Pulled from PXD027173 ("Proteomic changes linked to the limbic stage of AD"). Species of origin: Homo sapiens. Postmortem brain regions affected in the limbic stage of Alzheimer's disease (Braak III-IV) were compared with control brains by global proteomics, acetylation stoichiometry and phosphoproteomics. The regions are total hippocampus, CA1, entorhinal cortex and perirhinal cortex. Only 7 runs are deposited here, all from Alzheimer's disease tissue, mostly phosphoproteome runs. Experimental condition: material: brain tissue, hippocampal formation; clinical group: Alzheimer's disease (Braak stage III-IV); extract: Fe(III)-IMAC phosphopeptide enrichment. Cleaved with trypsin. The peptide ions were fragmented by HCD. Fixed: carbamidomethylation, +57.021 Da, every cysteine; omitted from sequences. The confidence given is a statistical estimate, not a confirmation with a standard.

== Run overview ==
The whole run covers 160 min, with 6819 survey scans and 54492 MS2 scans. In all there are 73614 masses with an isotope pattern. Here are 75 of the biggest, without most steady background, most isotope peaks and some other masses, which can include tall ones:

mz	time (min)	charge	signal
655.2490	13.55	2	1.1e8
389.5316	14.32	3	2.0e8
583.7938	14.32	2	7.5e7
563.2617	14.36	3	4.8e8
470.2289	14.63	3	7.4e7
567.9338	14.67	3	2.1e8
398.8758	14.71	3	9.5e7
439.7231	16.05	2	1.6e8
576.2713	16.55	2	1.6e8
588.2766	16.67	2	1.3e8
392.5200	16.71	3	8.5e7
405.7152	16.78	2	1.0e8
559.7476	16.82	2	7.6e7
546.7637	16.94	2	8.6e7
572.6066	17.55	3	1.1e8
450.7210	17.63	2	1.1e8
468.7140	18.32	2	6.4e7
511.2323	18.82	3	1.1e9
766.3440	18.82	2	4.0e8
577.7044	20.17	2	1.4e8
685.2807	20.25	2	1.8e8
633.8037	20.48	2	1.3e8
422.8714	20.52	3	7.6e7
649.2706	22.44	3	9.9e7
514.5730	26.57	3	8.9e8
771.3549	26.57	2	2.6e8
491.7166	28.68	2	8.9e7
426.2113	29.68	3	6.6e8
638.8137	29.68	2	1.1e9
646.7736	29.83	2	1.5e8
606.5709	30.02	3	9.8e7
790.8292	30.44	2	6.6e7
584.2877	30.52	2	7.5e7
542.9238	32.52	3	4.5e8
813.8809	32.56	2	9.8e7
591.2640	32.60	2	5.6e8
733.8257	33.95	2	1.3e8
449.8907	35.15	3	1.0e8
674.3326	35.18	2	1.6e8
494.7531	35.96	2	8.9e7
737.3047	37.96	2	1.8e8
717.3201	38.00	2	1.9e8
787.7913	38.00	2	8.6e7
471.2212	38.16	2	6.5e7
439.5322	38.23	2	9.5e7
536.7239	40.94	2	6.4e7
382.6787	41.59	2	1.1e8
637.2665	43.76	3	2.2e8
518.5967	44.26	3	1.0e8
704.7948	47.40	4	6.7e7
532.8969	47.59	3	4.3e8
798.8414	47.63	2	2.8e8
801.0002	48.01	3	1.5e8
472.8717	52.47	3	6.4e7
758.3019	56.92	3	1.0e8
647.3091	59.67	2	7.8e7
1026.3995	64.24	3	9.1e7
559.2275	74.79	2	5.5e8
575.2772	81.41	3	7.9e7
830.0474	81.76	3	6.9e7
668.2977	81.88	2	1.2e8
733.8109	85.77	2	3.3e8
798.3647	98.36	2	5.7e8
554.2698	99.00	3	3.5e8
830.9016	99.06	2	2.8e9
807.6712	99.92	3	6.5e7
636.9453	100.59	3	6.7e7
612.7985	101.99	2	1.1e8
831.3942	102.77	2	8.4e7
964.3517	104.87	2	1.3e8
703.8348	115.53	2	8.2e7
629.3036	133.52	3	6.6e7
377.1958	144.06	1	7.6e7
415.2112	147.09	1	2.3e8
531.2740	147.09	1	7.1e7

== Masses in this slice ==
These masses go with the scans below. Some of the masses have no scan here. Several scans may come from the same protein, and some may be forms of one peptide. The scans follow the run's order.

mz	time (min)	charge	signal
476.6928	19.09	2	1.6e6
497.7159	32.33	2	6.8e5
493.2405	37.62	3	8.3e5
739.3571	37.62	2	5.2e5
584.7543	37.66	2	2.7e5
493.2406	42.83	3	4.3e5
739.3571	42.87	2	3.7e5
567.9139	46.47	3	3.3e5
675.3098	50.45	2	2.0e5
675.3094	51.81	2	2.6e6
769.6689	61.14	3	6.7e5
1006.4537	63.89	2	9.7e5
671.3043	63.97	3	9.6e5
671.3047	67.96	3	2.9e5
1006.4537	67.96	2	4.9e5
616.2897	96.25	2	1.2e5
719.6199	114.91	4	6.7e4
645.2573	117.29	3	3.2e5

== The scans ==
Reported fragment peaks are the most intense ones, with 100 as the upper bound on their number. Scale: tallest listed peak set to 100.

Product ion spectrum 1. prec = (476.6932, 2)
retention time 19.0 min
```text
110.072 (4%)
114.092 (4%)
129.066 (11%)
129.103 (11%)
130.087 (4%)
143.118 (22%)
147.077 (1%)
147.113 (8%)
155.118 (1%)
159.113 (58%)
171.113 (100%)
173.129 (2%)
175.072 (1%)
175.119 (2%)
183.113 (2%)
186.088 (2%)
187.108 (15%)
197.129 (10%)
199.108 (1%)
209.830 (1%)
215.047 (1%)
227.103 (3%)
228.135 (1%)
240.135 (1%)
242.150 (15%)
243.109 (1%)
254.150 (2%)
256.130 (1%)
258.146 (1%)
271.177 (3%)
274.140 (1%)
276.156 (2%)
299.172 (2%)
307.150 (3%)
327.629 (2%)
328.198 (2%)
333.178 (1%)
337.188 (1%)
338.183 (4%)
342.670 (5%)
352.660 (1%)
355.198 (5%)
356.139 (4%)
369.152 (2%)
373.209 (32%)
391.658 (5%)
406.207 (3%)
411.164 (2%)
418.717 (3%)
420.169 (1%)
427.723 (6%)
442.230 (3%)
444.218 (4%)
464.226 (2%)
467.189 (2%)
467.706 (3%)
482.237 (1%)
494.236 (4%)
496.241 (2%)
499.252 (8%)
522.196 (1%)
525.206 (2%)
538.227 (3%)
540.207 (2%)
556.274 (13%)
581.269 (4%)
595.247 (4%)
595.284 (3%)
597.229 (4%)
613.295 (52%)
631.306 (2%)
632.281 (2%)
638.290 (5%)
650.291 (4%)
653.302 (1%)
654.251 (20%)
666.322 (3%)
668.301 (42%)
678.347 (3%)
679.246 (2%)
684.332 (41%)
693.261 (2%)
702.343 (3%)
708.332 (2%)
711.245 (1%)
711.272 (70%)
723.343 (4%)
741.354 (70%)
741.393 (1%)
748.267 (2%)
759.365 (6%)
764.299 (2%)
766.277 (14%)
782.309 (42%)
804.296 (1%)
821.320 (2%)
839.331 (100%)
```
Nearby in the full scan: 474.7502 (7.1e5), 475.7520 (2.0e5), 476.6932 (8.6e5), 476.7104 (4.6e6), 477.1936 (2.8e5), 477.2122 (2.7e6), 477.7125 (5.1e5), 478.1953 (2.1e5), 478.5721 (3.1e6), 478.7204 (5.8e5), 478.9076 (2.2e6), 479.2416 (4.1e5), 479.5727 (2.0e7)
What it could be:
1) SVSS(ph)SSYR, probability 55%
2) SVSSS(ph)SYR, probability 35%
3) SVSSSS(ph)YR, probability 5%
Positional isomers that this scan does not fully resolve.
From: Vimentin (VIM, P08670)
Marked peaks for the leading candidate: {"175.119": "y1", "338.183": "y2", "679.246": "y5", "766.277": "y6", "187.108": "b2", "274.140": "b3", "494.236": "y4-H2O", "581.269": "y5-H3PO4", "668.301": "y6-H3PO4", "748.267": "y6-H2O", "256.130": "b3-H2O", "159.113": "a2"}

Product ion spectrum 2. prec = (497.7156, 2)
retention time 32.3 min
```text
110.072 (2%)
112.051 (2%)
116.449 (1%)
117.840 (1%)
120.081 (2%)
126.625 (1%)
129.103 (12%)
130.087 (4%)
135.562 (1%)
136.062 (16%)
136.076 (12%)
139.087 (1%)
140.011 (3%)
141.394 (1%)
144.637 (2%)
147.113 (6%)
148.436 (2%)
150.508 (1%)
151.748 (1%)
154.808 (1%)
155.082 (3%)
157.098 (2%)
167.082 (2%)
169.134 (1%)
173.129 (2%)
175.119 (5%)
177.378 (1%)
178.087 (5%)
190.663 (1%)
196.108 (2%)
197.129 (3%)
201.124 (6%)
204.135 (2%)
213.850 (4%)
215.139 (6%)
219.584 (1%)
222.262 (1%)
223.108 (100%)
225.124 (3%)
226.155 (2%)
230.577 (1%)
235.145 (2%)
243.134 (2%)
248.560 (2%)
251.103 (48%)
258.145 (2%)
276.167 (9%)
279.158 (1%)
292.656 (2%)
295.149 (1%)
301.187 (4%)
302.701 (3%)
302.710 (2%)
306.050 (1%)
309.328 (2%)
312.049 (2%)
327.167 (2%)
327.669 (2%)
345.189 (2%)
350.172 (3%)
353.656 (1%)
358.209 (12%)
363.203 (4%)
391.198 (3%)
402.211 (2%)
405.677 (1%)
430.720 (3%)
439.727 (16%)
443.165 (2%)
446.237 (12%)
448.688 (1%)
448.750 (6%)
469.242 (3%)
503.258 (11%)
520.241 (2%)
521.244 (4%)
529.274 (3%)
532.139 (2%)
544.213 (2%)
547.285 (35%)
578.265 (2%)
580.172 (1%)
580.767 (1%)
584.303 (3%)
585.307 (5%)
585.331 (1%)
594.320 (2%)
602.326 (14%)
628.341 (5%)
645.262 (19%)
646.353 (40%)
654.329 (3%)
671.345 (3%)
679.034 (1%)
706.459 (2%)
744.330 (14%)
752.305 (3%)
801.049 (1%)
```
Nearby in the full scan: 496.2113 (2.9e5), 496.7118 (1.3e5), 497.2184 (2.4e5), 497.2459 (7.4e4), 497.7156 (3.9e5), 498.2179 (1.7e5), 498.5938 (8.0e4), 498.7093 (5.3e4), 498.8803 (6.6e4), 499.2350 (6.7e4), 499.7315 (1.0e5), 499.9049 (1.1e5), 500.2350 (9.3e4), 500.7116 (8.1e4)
What it could be:
1) SYVTTS(ph)TR, probability 70%
2) SYVTT(ph)STR, probability 25%
Positional isomers that this scan does not fully resolve.
From: Vimentin (VIM, P08670)
Marked peaks for the leading candidate: {"175.119": "y1", "276.167": "y2", "443.165": "y3", "544.213": "y4", "645.262": "y5", "744.330": "y6", "251.103": "b2", "350.172": "b3", "345.189": "y3-H3PO4", "446.237": "y4-H3PO4", "547.285": "y5-H3PO4", "646.353": "y6-H3PO4", "223.108": "a2", "173.129": "int(VT-CO)", "201.124": "int(VT)", "136.076": "imm Y"}

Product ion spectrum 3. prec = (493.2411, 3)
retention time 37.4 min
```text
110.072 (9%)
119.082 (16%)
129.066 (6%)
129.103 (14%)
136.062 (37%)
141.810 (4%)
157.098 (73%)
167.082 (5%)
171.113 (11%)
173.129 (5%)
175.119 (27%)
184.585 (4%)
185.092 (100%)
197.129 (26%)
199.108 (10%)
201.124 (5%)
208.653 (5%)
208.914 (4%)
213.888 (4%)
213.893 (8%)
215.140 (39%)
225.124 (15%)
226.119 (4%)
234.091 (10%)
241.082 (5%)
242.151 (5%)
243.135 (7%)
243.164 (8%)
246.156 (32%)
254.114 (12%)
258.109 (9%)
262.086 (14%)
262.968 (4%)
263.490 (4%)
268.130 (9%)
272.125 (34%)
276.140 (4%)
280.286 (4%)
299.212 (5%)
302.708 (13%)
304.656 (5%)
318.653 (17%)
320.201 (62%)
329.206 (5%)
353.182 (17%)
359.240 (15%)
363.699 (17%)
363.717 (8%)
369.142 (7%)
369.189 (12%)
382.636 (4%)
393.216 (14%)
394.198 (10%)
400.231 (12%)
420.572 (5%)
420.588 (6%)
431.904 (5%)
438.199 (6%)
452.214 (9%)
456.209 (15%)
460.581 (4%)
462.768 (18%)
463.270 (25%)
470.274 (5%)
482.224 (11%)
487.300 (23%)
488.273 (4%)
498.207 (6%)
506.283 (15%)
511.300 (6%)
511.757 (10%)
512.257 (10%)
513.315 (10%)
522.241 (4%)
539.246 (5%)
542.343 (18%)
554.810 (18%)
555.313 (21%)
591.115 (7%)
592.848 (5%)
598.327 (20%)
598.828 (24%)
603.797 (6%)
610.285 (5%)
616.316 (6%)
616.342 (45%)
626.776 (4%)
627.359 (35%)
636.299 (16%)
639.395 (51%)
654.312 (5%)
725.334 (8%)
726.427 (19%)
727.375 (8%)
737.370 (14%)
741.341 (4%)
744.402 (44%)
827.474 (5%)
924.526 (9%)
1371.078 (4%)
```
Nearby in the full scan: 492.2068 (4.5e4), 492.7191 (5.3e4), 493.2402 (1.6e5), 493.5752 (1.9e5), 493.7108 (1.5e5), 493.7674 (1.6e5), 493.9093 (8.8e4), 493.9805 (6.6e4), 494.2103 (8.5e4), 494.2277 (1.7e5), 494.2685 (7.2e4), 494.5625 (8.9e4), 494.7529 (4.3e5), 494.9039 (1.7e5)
What it could be:
1) SPSPSPTSPGS(ph)LRK, probability 99%
From: Serine/threonine-protein kinase DCLK1 (DCLK1, O15075)
Marked peaks: {"208.653": "y3++", "737.370": "y6", "369.189": "y6++", "511.757": "y9++", "603.797": "y11++", "185.092": "b2", "272.125": "b3", "456.209": "b5", "654.312": "b7", "741.341": "b8", "129.103": "y1-H2O", "243.164": "y4-H3PO4++", "542.343": "y5-H3PO4", "639.395": "y6-H3PO4", "320.201": "y6-H3PO4++", "726.427": "y7-H3PO4", "363.717": "y7-H3PO4++", "827.474": "y8-H3PO4", "924.526": "y9-H3PO4", "462.768": "y9-H3PO4++", "506.283": "y10-H3PO4++", "554.810": "y11-H3PO4++", "598.327": "y12-H3PO4++", "167.082": "b2-H2O", "254.114": "b3-H2O", "438.199": "b5-H2O", "636.299": "b7-H2O", "157.098": "a2", "460.581": "precursor-H3PO4+++", "171.113": "int(PT-CO)", "199.108": "int(PT)", "512.257": "y9++ M+1", "555.313": "y11-H3PO4++ M+1", "598.828": "y12-H3PO4++ M+1"}

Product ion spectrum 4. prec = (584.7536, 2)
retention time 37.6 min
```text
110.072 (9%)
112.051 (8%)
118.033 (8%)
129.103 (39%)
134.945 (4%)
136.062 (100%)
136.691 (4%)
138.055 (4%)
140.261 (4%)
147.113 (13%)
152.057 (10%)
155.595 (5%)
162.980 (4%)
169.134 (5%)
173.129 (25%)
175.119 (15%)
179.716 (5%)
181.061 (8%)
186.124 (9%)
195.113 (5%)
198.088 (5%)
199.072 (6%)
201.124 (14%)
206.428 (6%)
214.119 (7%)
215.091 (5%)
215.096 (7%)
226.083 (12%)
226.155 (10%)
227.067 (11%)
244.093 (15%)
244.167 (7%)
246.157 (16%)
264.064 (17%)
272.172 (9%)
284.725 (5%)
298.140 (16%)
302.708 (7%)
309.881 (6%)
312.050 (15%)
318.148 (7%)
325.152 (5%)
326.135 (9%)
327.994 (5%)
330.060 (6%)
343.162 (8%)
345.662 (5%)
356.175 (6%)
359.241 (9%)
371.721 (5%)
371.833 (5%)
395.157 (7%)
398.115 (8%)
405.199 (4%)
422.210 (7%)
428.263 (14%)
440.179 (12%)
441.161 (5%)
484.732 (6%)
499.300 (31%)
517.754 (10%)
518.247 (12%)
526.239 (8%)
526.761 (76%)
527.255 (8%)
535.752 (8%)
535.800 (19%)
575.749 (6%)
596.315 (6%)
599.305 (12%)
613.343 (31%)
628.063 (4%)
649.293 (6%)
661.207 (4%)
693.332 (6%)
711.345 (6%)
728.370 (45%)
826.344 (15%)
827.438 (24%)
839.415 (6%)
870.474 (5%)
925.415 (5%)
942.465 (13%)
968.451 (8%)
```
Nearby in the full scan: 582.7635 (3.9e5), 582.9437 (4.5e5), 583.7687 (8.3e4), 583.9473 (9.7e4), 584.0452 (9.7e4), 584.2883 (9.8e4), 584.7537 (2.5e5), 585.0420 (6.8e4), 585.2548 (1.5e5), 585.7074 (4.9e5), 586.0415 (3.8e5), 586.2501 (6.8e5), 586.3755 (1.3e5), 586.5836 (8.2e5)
What it could be:
1) QDVDNAS(ph)LAR, probability 99%
From: Vimentin (VIM, P08670)
Marked peaks: {"175.119": "y1", "246.157": "y2", "359.241": "y3", "526.239": "y4", "826.344": "y7", "925.415": "y8", "244.093": "b2", "343.162": "b3", "428.263": "y4-H3PO4", "499.300": "y5-H3PO4", "613.343": "y6-H3PO4", "728.370": "y7-H3PO4", "827.438": "y8-H3PO4", "942.465": "y9-H3PO4", "226.083": "b2-H2O", "227.067": "b2-NH3", "325.152": "b3-H2O", "326.135": "b3-NH3", "440.179": "b4-H2O", "441.161": "b4-NH3", "575.749": "precursor-H2O++"}

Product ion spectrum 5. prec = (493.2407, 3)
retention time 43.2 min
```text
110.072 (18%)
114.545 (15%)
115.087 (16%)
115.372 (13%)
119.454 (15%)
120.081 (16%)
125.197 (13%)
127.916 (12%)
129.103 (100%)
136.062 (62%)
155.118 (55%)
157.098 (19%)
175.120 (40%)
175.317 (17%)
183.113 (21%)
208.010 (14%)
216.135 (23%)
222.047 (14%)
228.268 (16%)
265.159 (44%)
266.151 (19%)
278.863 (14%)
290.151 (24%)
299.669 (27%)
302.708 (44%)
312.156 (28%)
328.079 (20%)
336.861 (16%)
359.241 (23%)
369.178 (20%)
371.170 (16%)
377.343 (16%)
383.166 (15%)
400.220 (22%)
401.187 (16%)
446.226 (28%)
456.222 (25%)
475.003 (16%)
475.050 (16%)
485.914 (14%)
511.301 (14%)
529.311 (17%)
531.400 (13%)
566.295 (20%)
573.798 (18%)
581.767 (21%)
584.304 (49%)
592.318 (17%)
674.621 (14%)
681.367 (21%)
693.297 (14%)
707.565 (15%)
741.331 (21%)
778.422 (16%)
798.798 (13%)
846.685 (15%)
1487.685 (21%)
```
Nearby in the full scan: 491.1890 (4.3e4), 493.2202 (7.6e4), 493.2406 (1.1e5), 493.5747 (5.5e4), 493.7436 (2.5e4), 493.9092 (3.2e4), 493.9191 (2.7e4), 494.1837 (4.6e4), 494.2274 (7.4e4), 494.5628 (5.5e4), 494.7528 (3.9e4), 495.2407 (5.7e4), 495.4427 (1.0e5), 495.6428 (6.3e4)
What it could be:
1) KSPSPSPTS(ph)PGSLR, probability 95%
From: Serine/threonine-protein kinase DCLK1 (DCLK1, O15075)
Marked peaks: {"175.120": "y1", "529.311": "y5", "265.159": "y5++", "216.135": "b2", "157.098": "b3++", "400.220": "b4", "584.304": "b6", "511.301": "y5-H2O", "299.669": "y6-H3PO4++", "566.295": "b6-H2O", "369.178": "int(SPSP)"}

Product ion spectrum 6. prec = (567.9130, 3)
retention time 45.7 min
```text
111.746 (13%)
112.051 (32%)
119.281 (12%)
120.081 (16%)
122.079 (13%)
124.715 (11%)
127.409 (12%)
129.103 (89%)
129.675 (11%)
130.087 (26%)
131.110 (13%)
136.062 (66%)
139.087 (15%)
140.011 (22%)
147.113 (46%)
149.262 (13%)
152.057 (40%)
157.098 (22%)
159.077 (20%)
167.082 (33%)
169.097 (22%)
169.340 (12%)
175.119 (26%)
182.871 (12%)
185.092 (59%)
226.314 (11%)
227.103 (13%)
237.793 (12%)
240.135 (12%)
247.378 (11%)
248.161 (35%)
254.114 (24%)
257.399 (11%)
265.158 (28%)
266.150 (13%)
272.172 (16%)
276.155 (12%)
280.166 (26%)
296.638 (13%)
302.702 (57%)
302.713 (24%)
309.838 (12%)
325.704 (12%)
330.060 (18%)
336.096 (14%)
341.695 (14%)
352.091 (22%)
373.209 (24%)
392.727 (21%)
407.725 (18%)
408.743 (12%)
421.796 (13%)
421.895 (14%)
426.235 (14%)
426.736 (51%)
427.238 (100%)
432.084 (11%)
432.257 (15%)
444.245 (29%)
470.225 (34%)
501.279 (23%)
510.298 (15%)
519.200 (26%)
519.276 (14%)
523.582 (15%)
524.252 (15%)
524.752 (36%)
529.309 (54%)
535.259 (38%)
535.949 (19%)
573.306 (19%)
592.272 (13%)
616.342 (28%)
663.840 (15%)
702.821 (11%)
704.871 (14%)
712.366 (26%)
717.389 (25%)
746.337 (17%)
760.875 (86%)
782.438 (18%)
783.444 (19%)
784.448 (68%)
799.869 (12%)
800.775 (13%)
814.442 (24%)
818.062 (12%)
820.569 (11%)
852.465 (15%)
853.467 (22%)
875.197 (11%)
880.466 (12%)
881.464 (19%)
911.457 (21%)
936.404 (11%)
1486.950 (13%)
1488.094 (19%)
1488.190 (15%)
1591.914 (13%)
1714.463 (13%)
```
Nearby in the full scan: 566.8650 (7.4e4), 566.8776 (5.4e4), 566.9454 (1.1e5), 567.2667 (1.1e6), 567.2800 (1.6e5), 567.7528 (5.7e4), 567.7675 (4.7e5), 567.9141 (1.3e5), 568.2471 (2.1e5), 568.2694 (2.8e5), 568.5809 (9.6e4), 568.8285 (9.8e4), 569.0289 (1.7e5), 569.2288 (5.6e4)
What it could be:
1) SGKS(ph)PS(ph)PSPTSPGSLR, probability 30%
2) SGKSPS(ph)PS(ph)PTSPGSLR, probability 20%
3) SGKS(ph)PSPS(ph)PTSPGSLR, probability 20%
4) S(ph)GKSPS(ph)PSPTSPGSLR, probability 5%
Positional isomers that this scan does not fully resolve.
From: Serine/threonine-protein kinase DCLK1 (DCLK1, O15075), if the peptide is right
Marked peaks for the leading candidate: {"175.119": "y1", "432.257": "y4", "529.309": "y5", "265.158": "y5++", "616.342": "y6", "717.389": "y7", "814.442": "y8", "407.725": "y8++", "519.200": "b5-H2O", "535.259": "precursor-H3PO4+++"}

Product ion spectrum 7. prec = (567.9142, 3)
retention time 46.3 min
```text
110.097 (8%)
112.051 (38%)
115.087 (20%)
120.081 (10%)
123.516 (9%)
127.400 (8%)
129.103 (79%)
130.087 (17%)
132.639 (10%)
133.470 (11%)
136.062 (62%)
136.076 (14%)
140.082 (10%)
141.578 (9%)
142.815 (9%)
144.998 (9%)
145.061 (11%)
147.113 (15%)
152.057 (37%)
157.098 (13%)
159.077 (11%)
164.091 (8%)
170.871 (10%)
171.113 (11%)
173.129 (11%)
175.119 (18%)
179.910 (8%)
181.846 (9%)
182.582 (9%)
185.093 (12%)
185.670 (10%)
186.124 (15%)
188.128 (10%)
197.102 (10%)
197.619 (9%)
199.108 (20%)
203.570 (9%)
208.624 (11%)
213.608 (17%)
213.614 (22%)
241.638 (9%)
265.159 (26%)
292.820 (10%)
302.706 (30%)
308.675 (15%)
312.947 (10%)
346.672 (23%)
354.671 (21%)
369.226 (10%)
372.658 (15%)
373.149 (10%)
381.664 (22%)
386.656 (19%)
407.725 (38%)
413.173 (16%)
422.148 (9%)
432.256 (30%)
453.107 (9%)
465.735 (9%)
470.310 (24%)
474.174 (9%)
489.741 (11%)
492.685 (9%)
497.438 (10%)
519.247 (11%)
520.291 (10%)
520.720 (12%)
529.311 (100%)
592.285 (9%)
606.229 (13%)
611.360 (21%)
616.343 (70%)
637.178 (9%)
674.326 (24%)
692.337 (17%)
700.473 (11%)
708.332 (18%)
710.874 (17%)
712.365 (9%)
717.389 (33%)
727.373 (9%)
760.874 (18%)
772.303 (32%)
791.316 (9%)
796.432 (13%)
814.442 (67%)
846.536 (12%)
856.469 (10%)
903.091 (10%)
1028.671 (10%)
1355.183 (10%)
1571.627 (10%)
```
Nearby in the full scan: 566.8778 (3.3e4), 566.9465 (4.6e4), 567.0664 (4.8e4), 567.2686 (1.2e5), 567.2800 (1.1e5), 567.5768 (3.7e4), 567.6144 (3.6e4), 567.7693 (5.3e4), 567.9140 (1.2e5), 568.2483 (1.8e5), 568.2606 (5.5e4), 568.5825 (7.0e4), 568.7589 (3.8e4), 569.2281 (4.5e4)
Relative to scan 5, this peptide measures about 224.02 Da heavier. Recurring here: scan 5's y1, y5 and y5++.
What it could be:
1) SGKS(ph)PS(ph)PSPTSPGSLR, probability 65%
2) SGKS(ph)PSPS(ph)PTSPGSLR, probability 15%
3) S(ph)GKS(ph)PSPSPTSPGSLR, probability 10%
Positional isomers that this scan does not fully resolve.
From: Serine/threonine-protein kinase DCLK1 (DCLK1, O15075)
Marked peaks for the leading candidate: {"175.119": "y1", "432.256": "y4", "529.311": "y5", "265.159": "y5++", "616.343": "y6", "308.675": "y6++", "717.389": "y7", "814.442": "y8", "407.725": "y8++", "145.061": "b2", "796.432": "y8-H2O", "422.148": "b4-H2O", "606.229": "b6-H3PO4"}

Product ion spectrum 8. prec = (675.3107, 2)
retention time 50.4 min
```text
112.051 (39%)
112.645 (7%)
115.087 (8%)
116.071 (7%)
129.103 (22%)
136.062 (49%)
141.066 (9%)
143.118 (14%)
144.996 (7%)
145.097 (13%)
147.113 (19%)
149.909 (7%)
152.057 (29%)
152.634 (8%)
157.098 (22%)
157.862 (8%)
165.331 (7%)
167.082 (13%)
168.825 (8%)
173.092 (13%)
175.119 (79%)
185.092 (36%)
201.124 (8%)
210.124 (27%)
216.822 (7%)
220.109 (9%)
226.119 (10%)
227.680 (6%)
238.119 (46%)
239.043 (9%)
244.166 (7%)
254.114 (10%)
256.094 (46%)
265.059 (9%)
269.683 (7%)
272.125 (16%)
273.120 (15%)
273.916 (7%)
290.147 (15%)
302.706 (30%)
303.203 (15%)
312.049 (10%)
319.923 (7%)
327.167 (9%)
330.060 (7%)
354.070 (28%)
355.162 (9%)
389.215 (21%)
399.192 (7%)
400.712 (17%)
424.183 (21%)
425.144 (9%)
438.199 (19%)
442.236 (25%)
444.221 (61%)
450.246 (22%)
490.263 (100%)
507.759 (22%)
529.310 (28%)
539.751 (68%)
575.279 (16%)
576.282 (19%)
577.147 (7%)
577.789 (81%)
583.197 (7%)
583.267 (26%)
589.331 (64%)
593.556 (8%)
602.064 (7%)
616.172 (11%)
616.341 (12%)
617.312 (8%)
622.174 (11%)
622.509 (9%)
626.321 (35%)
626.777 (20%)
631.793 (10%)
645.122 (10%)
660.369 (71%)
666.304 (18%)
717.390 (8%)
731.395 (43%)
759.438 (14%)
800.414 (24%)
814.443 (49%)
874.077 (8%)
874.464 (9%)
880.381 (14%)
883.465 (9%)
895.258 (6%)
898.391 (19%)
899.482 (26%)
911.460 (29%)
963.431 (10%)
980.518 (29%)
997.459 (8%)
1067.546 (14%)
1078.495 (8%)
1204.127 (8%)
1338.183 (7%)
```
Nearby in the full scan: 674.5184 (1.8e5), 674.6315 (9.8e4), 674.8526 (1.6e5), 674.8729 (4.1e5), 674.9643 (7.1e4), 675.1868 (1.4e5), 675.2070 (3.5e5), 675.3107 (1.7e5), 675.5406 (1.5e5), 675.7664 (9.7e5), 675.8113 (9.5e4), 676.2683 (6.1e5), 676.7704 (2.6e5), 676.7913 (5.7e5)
Compared with scan 5, the neutral mass is about 128.09 Da lighter. Recurring here: scan 5's y1 and y5. Shifted by that mass: scan 5's b4 to 272.125 (b3 here).
What it could be:
1) SPSPS(ph)PTSPGSLR, probability 99%
From: Serine/threonine-protein kinase DCLK1 (DCLK1, O15075)
Marked peaks: {"175.119": "y1", "529.310": "y5", "616.341": "y6", "717.390": "y7", "814.443": "y8", "1078.495": "y10", "539.751": "y10++", "583.267": "y11++", "631.793": "y12++", "185.092": "b2", "272.125": "b3", "883.465": "y9-H3PO4", "963.431": "y9-H2O", "442.236": "y9-H3PO4++", "980.518": "y10-H3PO4", "1067.546": "y11-H3PO4", "167.082": "b2-H2O", "254.114": "b3-H2O", "438.199": "b5-H3PO4", "157.098": "a2", "626.321": "precursor-H3PO4++", "666.304": "precursor-H2O++"}

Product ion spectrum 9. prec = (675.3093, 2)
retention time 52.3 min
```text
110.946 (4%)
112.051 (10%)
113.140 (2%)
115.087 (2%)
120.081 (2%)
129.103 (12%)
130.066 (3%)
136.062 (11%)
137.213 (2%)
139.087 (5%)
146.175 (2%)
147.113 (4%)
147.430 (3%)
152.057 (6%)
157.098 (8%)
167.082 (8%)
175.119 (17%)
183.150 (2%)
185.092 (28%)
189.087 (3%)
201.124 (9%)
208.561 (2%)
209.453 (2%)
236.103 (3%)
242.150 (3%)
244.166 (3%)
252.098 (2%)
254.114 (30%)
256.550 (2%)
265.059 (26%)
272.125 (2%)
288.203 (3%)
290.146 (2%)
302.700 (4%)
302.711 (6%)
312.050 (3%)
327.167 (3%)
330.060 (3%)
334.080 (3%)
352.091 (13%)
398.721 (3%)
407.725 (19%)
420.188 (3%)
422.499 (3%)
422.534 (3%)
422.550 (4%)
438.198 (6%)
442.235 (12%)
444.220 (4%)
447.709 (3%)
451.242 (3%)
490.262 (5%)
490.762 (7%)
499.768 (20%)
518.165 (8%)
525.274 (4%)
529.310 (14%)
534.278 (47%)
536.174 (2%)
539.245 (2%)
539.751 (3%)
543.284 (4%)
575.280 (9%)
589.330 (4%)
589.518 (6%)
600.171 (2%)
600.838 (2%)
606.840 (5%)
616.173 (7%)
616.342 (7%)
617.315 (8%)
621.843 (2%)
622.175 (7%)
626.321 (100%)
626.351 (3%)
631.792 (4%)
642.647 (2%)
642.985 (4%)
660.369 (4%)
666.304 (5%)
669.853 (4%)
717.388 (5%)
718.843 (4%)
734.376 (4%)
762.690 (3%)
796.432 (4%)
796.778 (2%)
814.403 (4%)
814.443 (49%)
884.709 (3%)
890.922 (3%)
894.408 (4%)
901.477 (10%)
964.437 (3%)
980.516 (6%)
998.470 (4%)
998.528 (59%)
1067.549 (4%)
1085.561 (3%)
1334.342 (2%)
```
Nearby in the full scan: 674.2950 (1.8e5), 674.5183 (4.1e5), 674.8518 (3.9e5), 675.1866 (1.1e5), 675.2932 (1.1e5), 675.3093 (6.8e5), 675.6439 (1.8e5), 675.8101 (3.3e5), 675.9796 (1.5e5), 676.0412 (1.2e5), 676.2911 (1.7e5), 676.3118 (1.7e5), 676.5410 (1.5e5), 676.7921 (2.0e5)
Same precursor as scan 8, but 2 min later. A modification may sit on another residue here, which would move the fragments between the two sites. Recurring here: that scan's y1, y5, y6, y7 and y8.
What it could be:
1) S(ph)PSPSPTSPGSLR, probability 60%
2) SPS(ph)PSPTSPGSLR, probability 35%
Positional isomers that this scan does not fully resolve.
From: Serine/threonine-protein kinase DCLK1 (DCLK1, O15075)
Marked peaks for the leading candidate: {"175.119": "y1", "288.203": "y2", "529.310": "y5", "616.342": "y6", "717.388": "y7", "814.443": "y8", "407.725": "y8++", "901.477": "y9", "451.242": "y9++", "998.528": "y10", "499.768": "y10++", "1085.561": "y11", "543.284": "y11++", "265.059": "b2", "352.091": "b3", "536.174": "b5", "796.432": "y8-H2O", "398.721": "y8-H2O++", "442.235": "y9-H2O++", "980.516": "y10-H2O", "490.762": "y10-H2O++", "1067.549": "y11-H2O", "534.278": "y11-H2O++", "167.082": "b2-H3PO4", "254.114": "b3-H3PO4", "334.080": "b3-H2O", "438.198": "b5-H3PO4", "518.165": "b5-H2O", "964.437": "b11-H3PO4", "626.321": "precursor-H3PO4++", "666.304": "precursor-H2O++", "157.098": "int(PS-CO)", "185.092": "int(PS)", "189.087": "int(TS)", "201.124": "int(SL)", "272.125": "int(SPS)"}

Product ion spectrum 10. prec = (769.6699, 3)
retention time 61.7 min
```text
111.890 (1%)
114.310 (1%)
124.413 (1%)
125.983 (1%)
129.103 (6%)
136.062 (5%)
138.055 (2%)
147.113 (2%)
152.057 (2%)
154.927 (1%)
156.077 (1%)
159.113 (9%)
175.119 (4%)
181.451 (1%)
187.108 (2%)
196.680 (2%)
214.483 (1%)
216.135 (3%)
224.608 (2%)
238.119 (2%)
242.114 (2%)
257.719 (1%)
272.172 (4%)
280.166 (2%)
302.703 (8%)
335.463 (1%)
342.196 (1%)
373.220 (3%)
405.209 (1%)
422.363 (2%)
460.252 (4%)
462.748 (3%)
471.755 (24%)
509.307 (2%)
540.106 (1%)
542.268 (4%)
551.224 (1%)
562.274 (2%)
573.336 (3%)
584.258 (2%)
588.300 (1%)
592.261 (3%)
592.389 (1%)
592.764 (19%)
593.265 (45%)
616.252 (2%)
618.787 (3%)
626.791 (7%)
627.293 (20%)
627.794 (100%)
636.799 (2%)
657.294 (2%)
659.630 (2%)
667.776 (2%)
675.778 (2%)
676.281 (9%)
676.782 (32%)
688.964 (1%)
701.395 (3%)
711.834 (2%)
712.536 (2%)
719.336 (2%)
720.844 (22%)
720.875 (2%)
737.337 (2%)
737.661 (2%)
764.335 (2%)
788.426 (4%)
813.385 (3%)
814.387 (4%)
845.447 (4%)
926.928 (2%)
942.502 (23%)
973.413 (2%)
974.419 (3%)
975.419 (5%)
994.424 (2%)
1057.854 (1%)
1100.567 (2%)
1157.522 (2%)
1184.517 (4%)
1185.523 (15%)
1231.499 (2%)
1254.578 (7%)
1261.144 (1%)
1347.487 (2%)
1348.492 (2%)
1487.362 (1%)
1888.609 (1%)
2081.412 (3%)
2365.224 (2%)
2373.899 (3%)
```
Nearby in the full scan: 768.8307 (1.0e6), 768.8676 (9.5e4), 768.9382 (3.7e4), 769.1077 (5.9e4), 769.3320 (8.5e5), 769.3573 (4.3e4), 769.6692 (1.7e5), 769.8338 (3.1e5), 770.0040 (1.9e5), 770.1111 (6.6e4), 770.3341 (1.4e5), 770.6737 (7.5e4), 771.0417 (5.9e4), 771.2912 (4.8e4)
What it could be:
1) SKS(ph)PAS(ph)TSSVN(deam)GTPGSQLSTPR, probability 90%
From: Serine/threonine-protein kinase DCLK1 (DCLK1, O15075)
Marked peaks: {"175.119": "y1", "272.172": "y2", "373.220": "y3", "460.252": "y4", "573.336": "y5", "701.395": "y6", "788.426": "y7", "845.447": "y8", "942.502": "y9", "471.755": "y9++", "1100.567": "y11", "216.135": "b2", "551.224": "b5", "342.196": "y6-H2O++", "462.748": "y9-H2O++", "994.424": "b10-H3PO4", "1347.487": "b13-H2O", "1348.492": "b13-H2O M+1"}

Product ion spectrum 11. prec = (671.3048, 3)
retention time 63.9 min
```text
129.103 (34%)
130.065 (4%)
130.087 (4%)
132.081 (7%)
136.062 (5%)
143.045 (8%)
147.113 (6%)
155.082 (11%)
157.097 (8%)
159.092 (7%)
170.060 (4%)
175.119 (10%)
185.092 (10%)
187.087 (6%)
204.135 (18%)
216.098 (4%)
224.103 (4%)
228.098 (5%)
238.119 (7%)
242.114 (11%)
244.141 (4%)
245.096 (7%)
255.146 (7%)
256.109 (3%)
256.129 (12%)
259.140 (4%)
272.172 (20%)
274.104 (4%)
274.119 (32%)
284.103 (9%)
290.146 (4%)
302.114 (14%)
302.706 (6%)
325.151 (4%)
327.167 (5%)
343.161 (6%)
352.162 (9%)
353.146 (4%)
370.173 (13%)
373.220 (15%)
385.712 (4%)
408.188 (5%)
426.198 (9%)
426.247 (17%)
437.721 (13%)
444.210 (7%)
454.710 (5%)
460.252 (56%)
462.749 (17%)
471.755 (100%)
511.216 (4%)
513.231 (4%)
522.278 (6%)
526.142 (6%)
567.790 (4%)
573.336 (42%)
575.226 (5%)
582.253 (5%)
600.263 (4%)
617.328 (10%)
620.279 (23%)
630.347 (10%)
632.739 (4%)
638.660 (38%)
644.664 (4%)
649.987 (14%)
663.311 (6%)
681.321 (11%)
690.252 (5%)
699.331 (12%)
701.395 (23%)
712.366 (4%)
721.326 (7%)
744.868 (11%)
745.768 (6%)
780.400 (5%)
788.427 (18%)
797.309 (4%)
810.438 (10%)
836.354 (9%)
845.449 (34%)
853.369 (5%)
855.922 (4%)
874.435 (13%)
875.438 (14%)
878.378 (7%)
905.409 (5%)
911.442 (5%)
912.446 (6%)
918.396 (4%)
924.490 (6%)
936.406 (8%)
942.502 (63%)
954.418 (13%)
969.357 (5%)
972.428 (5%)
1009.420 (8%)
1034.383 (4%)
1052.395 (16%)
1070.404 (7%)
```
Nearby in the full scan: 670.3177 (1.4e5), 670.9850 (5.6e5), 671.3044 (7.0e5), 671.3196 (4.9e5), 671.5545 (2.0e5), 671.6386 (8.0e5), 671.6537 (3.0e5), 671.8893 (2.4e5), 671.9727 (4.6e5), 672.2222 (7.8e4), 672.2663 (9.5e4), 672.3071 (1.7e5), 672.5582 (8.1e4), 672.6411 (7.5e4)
Against scan 10, this peptide measures about 295.10 Da lighter. Recurring here: scan 10's y3, y4, y5, y6, y7, y8, y9 and y9++. Shifted by that mass: that scan's b5 to 256.129 (b3 here).
What it could be:
1) SPAST(ph)SSVN(deam)GTPGSQLSTPR, probability 90%
From: Serine/threonine-protein kinase DCLK1 (DCLK1, O15075)
Marked peaks: {"175.119": "y1", "272.172": "y2", "373.220": "y3", "460.252": "y4", "573.336": "y5", "701.395": "y6", "788.427": "y7", "845.449": "y8", "942.502": "y9", "471.755": "y9++", "522.278": "y10++", "744.868": "y15++", "185.092": "b2", "256.129": "b3", "343.161": "b4", "797.309": "b8", "969.357": "b10", "1070.404": "b11", "255.146": "y2-NH3", "385.712": "y7-H2O++", "924.490": "y9-H2O", "462.749": "y9-H2O++", "905.409": "y18-H2O++", "954.418": "y19-NH3++", "238.119": "b3-H2O", "325.151": "b4-H2O", "426.198": "b5-H3PO4", "513.231": "b6-H3PO4", "600.263": "b7-H3PO4", "699.331": "b8-H3PO4", "972.428": "b11-H3PO4", "1052.395": "b11-H2O", "157.097": "a2", "155.082": "int(PG)", "216.098": "int(SQ)", "224.103": "int(PGS-H2O)", "242.114": "int(PGS)", "274.104": "int(N(deam)GT)", "370.173": "int(PGSQ)"}

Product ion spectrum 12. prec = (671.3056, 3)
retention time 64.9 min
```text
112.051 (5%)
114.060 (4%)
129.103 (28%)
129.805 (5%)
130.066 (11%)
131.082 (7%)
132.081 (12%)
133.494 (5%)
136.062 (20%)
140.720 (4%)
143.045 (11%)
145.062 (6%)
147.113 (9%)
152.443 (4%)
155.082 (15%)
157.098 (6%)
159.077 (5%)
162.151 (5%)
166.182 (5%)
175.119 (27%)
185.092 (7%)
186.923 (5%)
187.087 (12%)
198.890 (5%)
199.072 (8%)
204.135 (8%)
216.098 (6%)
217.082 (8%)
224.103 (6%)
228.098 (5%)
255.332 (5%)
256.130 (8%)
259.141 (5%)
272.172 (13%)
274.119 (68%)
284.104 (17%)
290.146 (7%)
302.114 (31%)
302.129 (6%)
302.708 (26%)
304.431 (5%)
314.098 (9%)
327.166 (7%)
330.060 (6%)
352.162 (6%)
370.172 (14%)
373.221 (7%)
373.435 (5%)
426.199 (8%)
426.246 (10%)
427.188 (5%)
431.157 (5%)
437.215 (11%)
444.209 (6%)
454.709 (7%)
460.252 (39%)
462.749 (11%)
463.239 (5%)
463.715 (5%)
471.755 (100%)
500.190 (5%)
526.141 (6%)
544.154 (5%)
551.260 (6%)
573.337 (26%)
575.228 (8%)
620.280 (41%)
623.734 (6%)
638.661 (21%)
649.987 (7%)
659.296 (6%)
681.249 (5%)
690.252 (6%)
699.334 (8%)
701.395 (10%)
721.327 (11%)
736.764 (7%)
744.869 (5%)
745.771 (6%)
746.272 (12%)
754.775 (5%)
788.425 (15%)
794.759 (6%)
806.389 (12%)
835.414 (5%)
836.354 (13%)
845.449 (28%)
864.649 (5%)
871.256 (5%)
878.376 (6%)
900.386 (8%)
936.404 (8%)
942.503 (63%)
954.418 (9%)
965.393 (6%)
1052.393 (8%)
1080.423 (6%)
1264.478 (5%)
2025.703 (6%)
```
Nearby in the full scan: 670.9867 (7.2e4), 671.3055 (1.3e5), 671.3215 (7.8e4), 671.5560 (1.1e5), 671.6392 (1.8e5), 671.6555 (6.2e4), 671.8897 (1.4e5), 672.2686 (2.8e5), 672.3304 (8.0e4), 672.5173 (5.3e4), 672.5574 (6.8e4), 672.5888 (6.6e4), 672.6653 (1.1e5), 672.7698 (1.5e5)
Same precursor as scan 11. A modification may sit on another residue here, which would move the fragments between the two sites. Recurring here: scan 11's y3, y4, y5, y6, y7, y8, y9 and y9++.
What it could be:
1) SPASTS(ph)SVN(deam)GTPGSQLSTPR, probability 85%
From: Serine/threonine-protein kinase DCLK1 (DCLK1, O15075)
Marked peaks: {"175.119": "y1", "272.172": "y2", "373.221": "y3", "460.252": "y4", "573.337": "y5", "701.395": "y6", "788.425": "y7", "845.449": "y8", "942.503": "y9", "471.755": "y9++", "185.092": "b2", "256.130": "b3", "444.209": "b5", "462.749": "y9-H2O++", "463.239": "y9-NH3++", "954.418": "y19-NH3++", "426.199": "b5-H2O", "699.334": "b8-H3PO4", "1052.393": "b11-H2O", "157.098": "a2", "370.172": "int(PGSQ)"}

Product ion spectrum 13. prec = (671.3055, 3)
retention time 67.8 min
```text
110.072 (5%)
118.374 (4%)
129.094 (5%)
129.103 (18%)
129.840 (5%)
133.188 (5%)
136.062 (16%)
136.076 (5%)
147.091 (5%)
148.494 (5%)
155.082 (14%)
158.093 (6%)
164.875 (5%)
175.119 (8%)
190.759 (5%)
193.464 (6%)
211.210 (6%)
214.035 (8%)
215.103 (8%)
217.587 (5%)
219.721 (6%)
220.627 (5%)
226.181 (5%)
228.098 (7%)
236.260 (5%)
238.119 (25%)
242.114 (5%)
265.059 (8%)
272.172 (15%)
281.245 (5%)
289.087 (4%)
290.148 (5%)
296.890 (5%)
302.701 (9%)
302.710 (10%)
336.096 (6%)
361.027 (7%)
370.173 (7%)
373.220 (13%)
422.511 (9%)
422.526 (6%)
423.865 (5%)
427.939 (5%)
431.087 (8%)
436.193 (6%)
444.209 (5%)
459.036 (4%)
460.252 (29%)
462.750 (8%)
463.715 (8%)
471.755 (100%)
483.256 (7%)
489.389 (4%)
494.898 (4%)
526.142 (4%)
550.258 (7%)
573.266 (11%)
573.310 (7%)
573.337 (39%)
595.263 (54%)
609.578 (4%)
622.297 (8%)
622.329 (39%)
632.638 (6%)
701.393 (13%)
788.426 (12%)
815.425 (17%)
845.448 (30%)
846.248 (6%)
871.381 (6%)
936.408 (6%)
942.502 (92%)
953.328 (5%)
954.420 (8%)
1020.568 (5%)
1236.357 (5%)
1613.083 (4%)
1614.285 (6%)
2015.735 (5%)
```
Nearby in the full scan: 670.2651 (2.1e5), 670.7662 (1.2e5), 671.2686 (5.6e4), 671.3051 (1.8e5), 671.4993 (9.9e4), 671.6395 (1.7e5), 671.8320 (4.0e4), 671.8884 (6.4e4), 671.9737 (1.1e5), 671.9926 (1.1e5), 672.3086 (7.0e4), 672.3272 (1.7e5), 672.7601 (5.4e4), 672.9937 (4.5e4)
The same precursor as scan 12, but 3 min later. A modification may sit on another residue here, which would move the fragments between the two sites. Shared peaks include scan 12's y3, y4, y5, y6, y7, y8, y9 and y9++.
What it could be:
1) S(ph)PASTSSVN(deam)GTPGSQLSTPR, probability 90%
From: Serine/threonine-protein kinase DCLK1 (DCLK1, O15075)
Marked peaks: {"175.119": "y1", "272.172": "y2", "373.220": "y3", "460.252": "y4", "573.337": "y5", "701.393": "y6", "788.426": "y7", "845.448": "y8", "942.502": "y9", "471.755": "y9++", "265.059": "b2", "336.096": "b3", "158.093": "y1-NH3", "462.750": "y9-H2O++", "238.119": "b3-H3PO4", "871.381": "b10-H3PO4", "155.082": "int(PG)", "215.103": "int(VN(deam))", "242.114": "int(PGS)", "370.173": "int(PGSQ)", "444.209": "int(PASTS)", "483.256": "int(PGSQL)"}

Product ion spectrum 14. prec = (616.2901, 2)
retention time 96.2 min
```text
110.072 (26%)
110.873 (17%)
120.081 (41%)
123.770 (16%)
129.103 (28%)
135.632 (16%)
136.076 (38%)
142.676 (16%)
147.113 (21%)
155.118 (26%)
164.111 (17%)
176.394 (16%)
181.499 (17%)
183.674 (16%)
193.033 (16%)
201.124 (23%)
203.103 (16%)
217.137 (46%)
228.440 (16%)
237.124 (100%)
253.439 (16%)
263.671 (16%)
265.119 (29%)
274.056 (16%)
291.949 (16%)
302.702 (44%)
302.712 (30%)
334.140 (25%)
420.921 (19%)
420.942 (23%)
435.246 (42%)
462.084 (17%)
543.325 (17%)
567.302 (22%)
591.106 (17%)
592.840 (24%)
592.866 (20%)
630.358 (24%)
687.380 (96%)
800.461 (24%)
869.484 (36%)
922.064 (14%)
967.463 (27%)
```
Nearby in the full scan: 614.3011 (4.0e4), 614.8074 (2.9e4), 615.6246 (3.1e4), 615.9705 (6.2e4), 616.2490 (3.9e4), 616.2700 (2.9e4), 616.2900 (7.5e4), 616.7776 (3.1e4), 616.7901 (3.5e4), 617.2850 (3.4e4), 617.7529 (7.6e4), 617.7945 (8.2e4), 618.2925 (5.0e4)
What it could be:
1) TYS(ph)LGSALRPS, probability 99%
From: Vimentin (VIM, P08670)
Marked peaks: {"203.103": "y2", "543.325": "y5", "630.358": "y6", "687.380": "y7", "800.461": "y8", "967.463": "y9", "265.119": "b2", "869.484": "y9-H3PO4", "435.246": "y9-H3PO4++", "334.140": "b3-H3PO4", "237.124": "a2", "567.302": "precursor-H3PO4++", "136.076": "imm Y"}

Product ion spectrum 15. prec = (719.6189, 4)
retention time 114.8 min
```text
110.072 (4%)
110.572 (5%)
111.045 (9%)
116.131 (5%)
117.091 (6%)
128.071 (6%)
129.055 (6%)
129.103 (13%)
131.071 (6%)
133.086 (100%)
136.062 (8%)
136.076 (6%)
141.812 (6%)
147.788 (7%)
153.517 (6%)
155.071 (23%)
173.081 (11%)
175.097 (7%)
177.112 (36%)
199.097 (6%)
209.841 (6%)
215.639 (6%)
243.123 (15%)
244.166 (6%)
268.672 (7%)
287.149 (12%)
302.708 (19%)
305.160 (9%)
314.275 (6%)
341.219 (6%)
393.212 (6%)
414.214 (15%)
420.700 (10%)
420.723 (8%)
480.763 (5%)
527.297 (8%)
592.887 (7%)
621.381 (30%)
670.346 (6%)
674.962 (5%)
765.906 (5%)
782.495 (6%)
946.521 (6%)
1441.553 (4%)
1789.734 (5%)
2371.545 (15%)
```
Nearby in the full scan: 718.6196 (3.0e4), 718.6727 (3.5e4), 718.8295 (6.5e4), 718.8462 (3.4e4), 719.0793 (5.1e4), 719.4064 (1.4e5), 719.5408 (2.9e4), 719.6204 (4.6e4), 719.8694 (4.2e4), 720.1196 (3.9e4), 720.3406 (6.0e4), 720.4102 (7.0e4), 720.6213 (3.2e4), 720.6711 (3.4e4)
What it could be: no reliable match

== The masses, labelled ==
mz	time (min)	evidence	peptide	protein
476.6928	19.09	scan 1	SVSS(ph)SSYR (site uncertain)	VIM
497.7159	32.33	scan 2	SYVTTS(ph)TR (site uncertain)	VIM
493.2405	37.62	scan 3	SPSPSPTSPGS(ph)LRK	DCLK1
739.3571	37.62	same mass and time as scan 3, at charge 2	SPSPSPTSPGS(ph)LRK	DCLK1
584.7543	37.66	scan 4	QDVDNAS(ph)LAR	VIM
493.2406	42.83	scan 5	KSPSPSPTS(ph)PGSLR	DCLK1
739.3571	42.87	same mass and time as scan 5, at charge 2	KSPSPSPTS(ph)PGSLR	DCLK1
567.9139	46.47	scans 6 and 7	SGKS(ph)PS(ph)PSPTSPGSLR (site uncertain)	DCLK1
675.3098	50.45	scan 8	SPSPS(ph)PTSPGSLR	DCLK1
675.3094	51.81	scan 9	S(ph)PSPSPTSPGSLR (site uncertain)	DCLK1
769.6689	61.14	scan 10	SKS(ph)PAS(ph)TSSVN(deam)GTPGSQLSTPR	DCLK1
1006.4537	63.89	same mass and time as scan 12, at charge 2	SPASTS(ph)SVN(deam)GTPGSQLSTPR	DCLK1
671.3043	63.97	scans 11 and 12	SPAST(ph)SSVN(deam)GTPGSQLSTPR	DCLK1
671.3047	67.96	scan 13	S(ph)PASTSSVN(deam)GTPGSQLSTPR	DCLK1
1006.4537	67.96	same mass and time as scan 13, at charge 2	S(ph)PASTSSVN(deam)GTPGSQLSTPR	DCLK1
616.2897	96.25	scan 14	TYS(ph)LGSALRPS	VIM
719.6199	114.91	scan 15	unknown	-
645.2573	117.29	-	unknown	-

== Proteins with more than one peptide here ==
- Scans 1, 2, 4 and 14: 4 peptides of Vimentin (VIM, P08670). These scans cover residues 5-12, 29-47 and 208-217 of its 466 residues.
- Scans 3, 5, 7, 8, 9, 10, 11, 12 and 13: 6 peptides of Serine/threonine-protein kinase DCLK1 (DCLK1, O15075). These scans cover residues 305-343 of its 740 residues. Scan 6 may belong here too.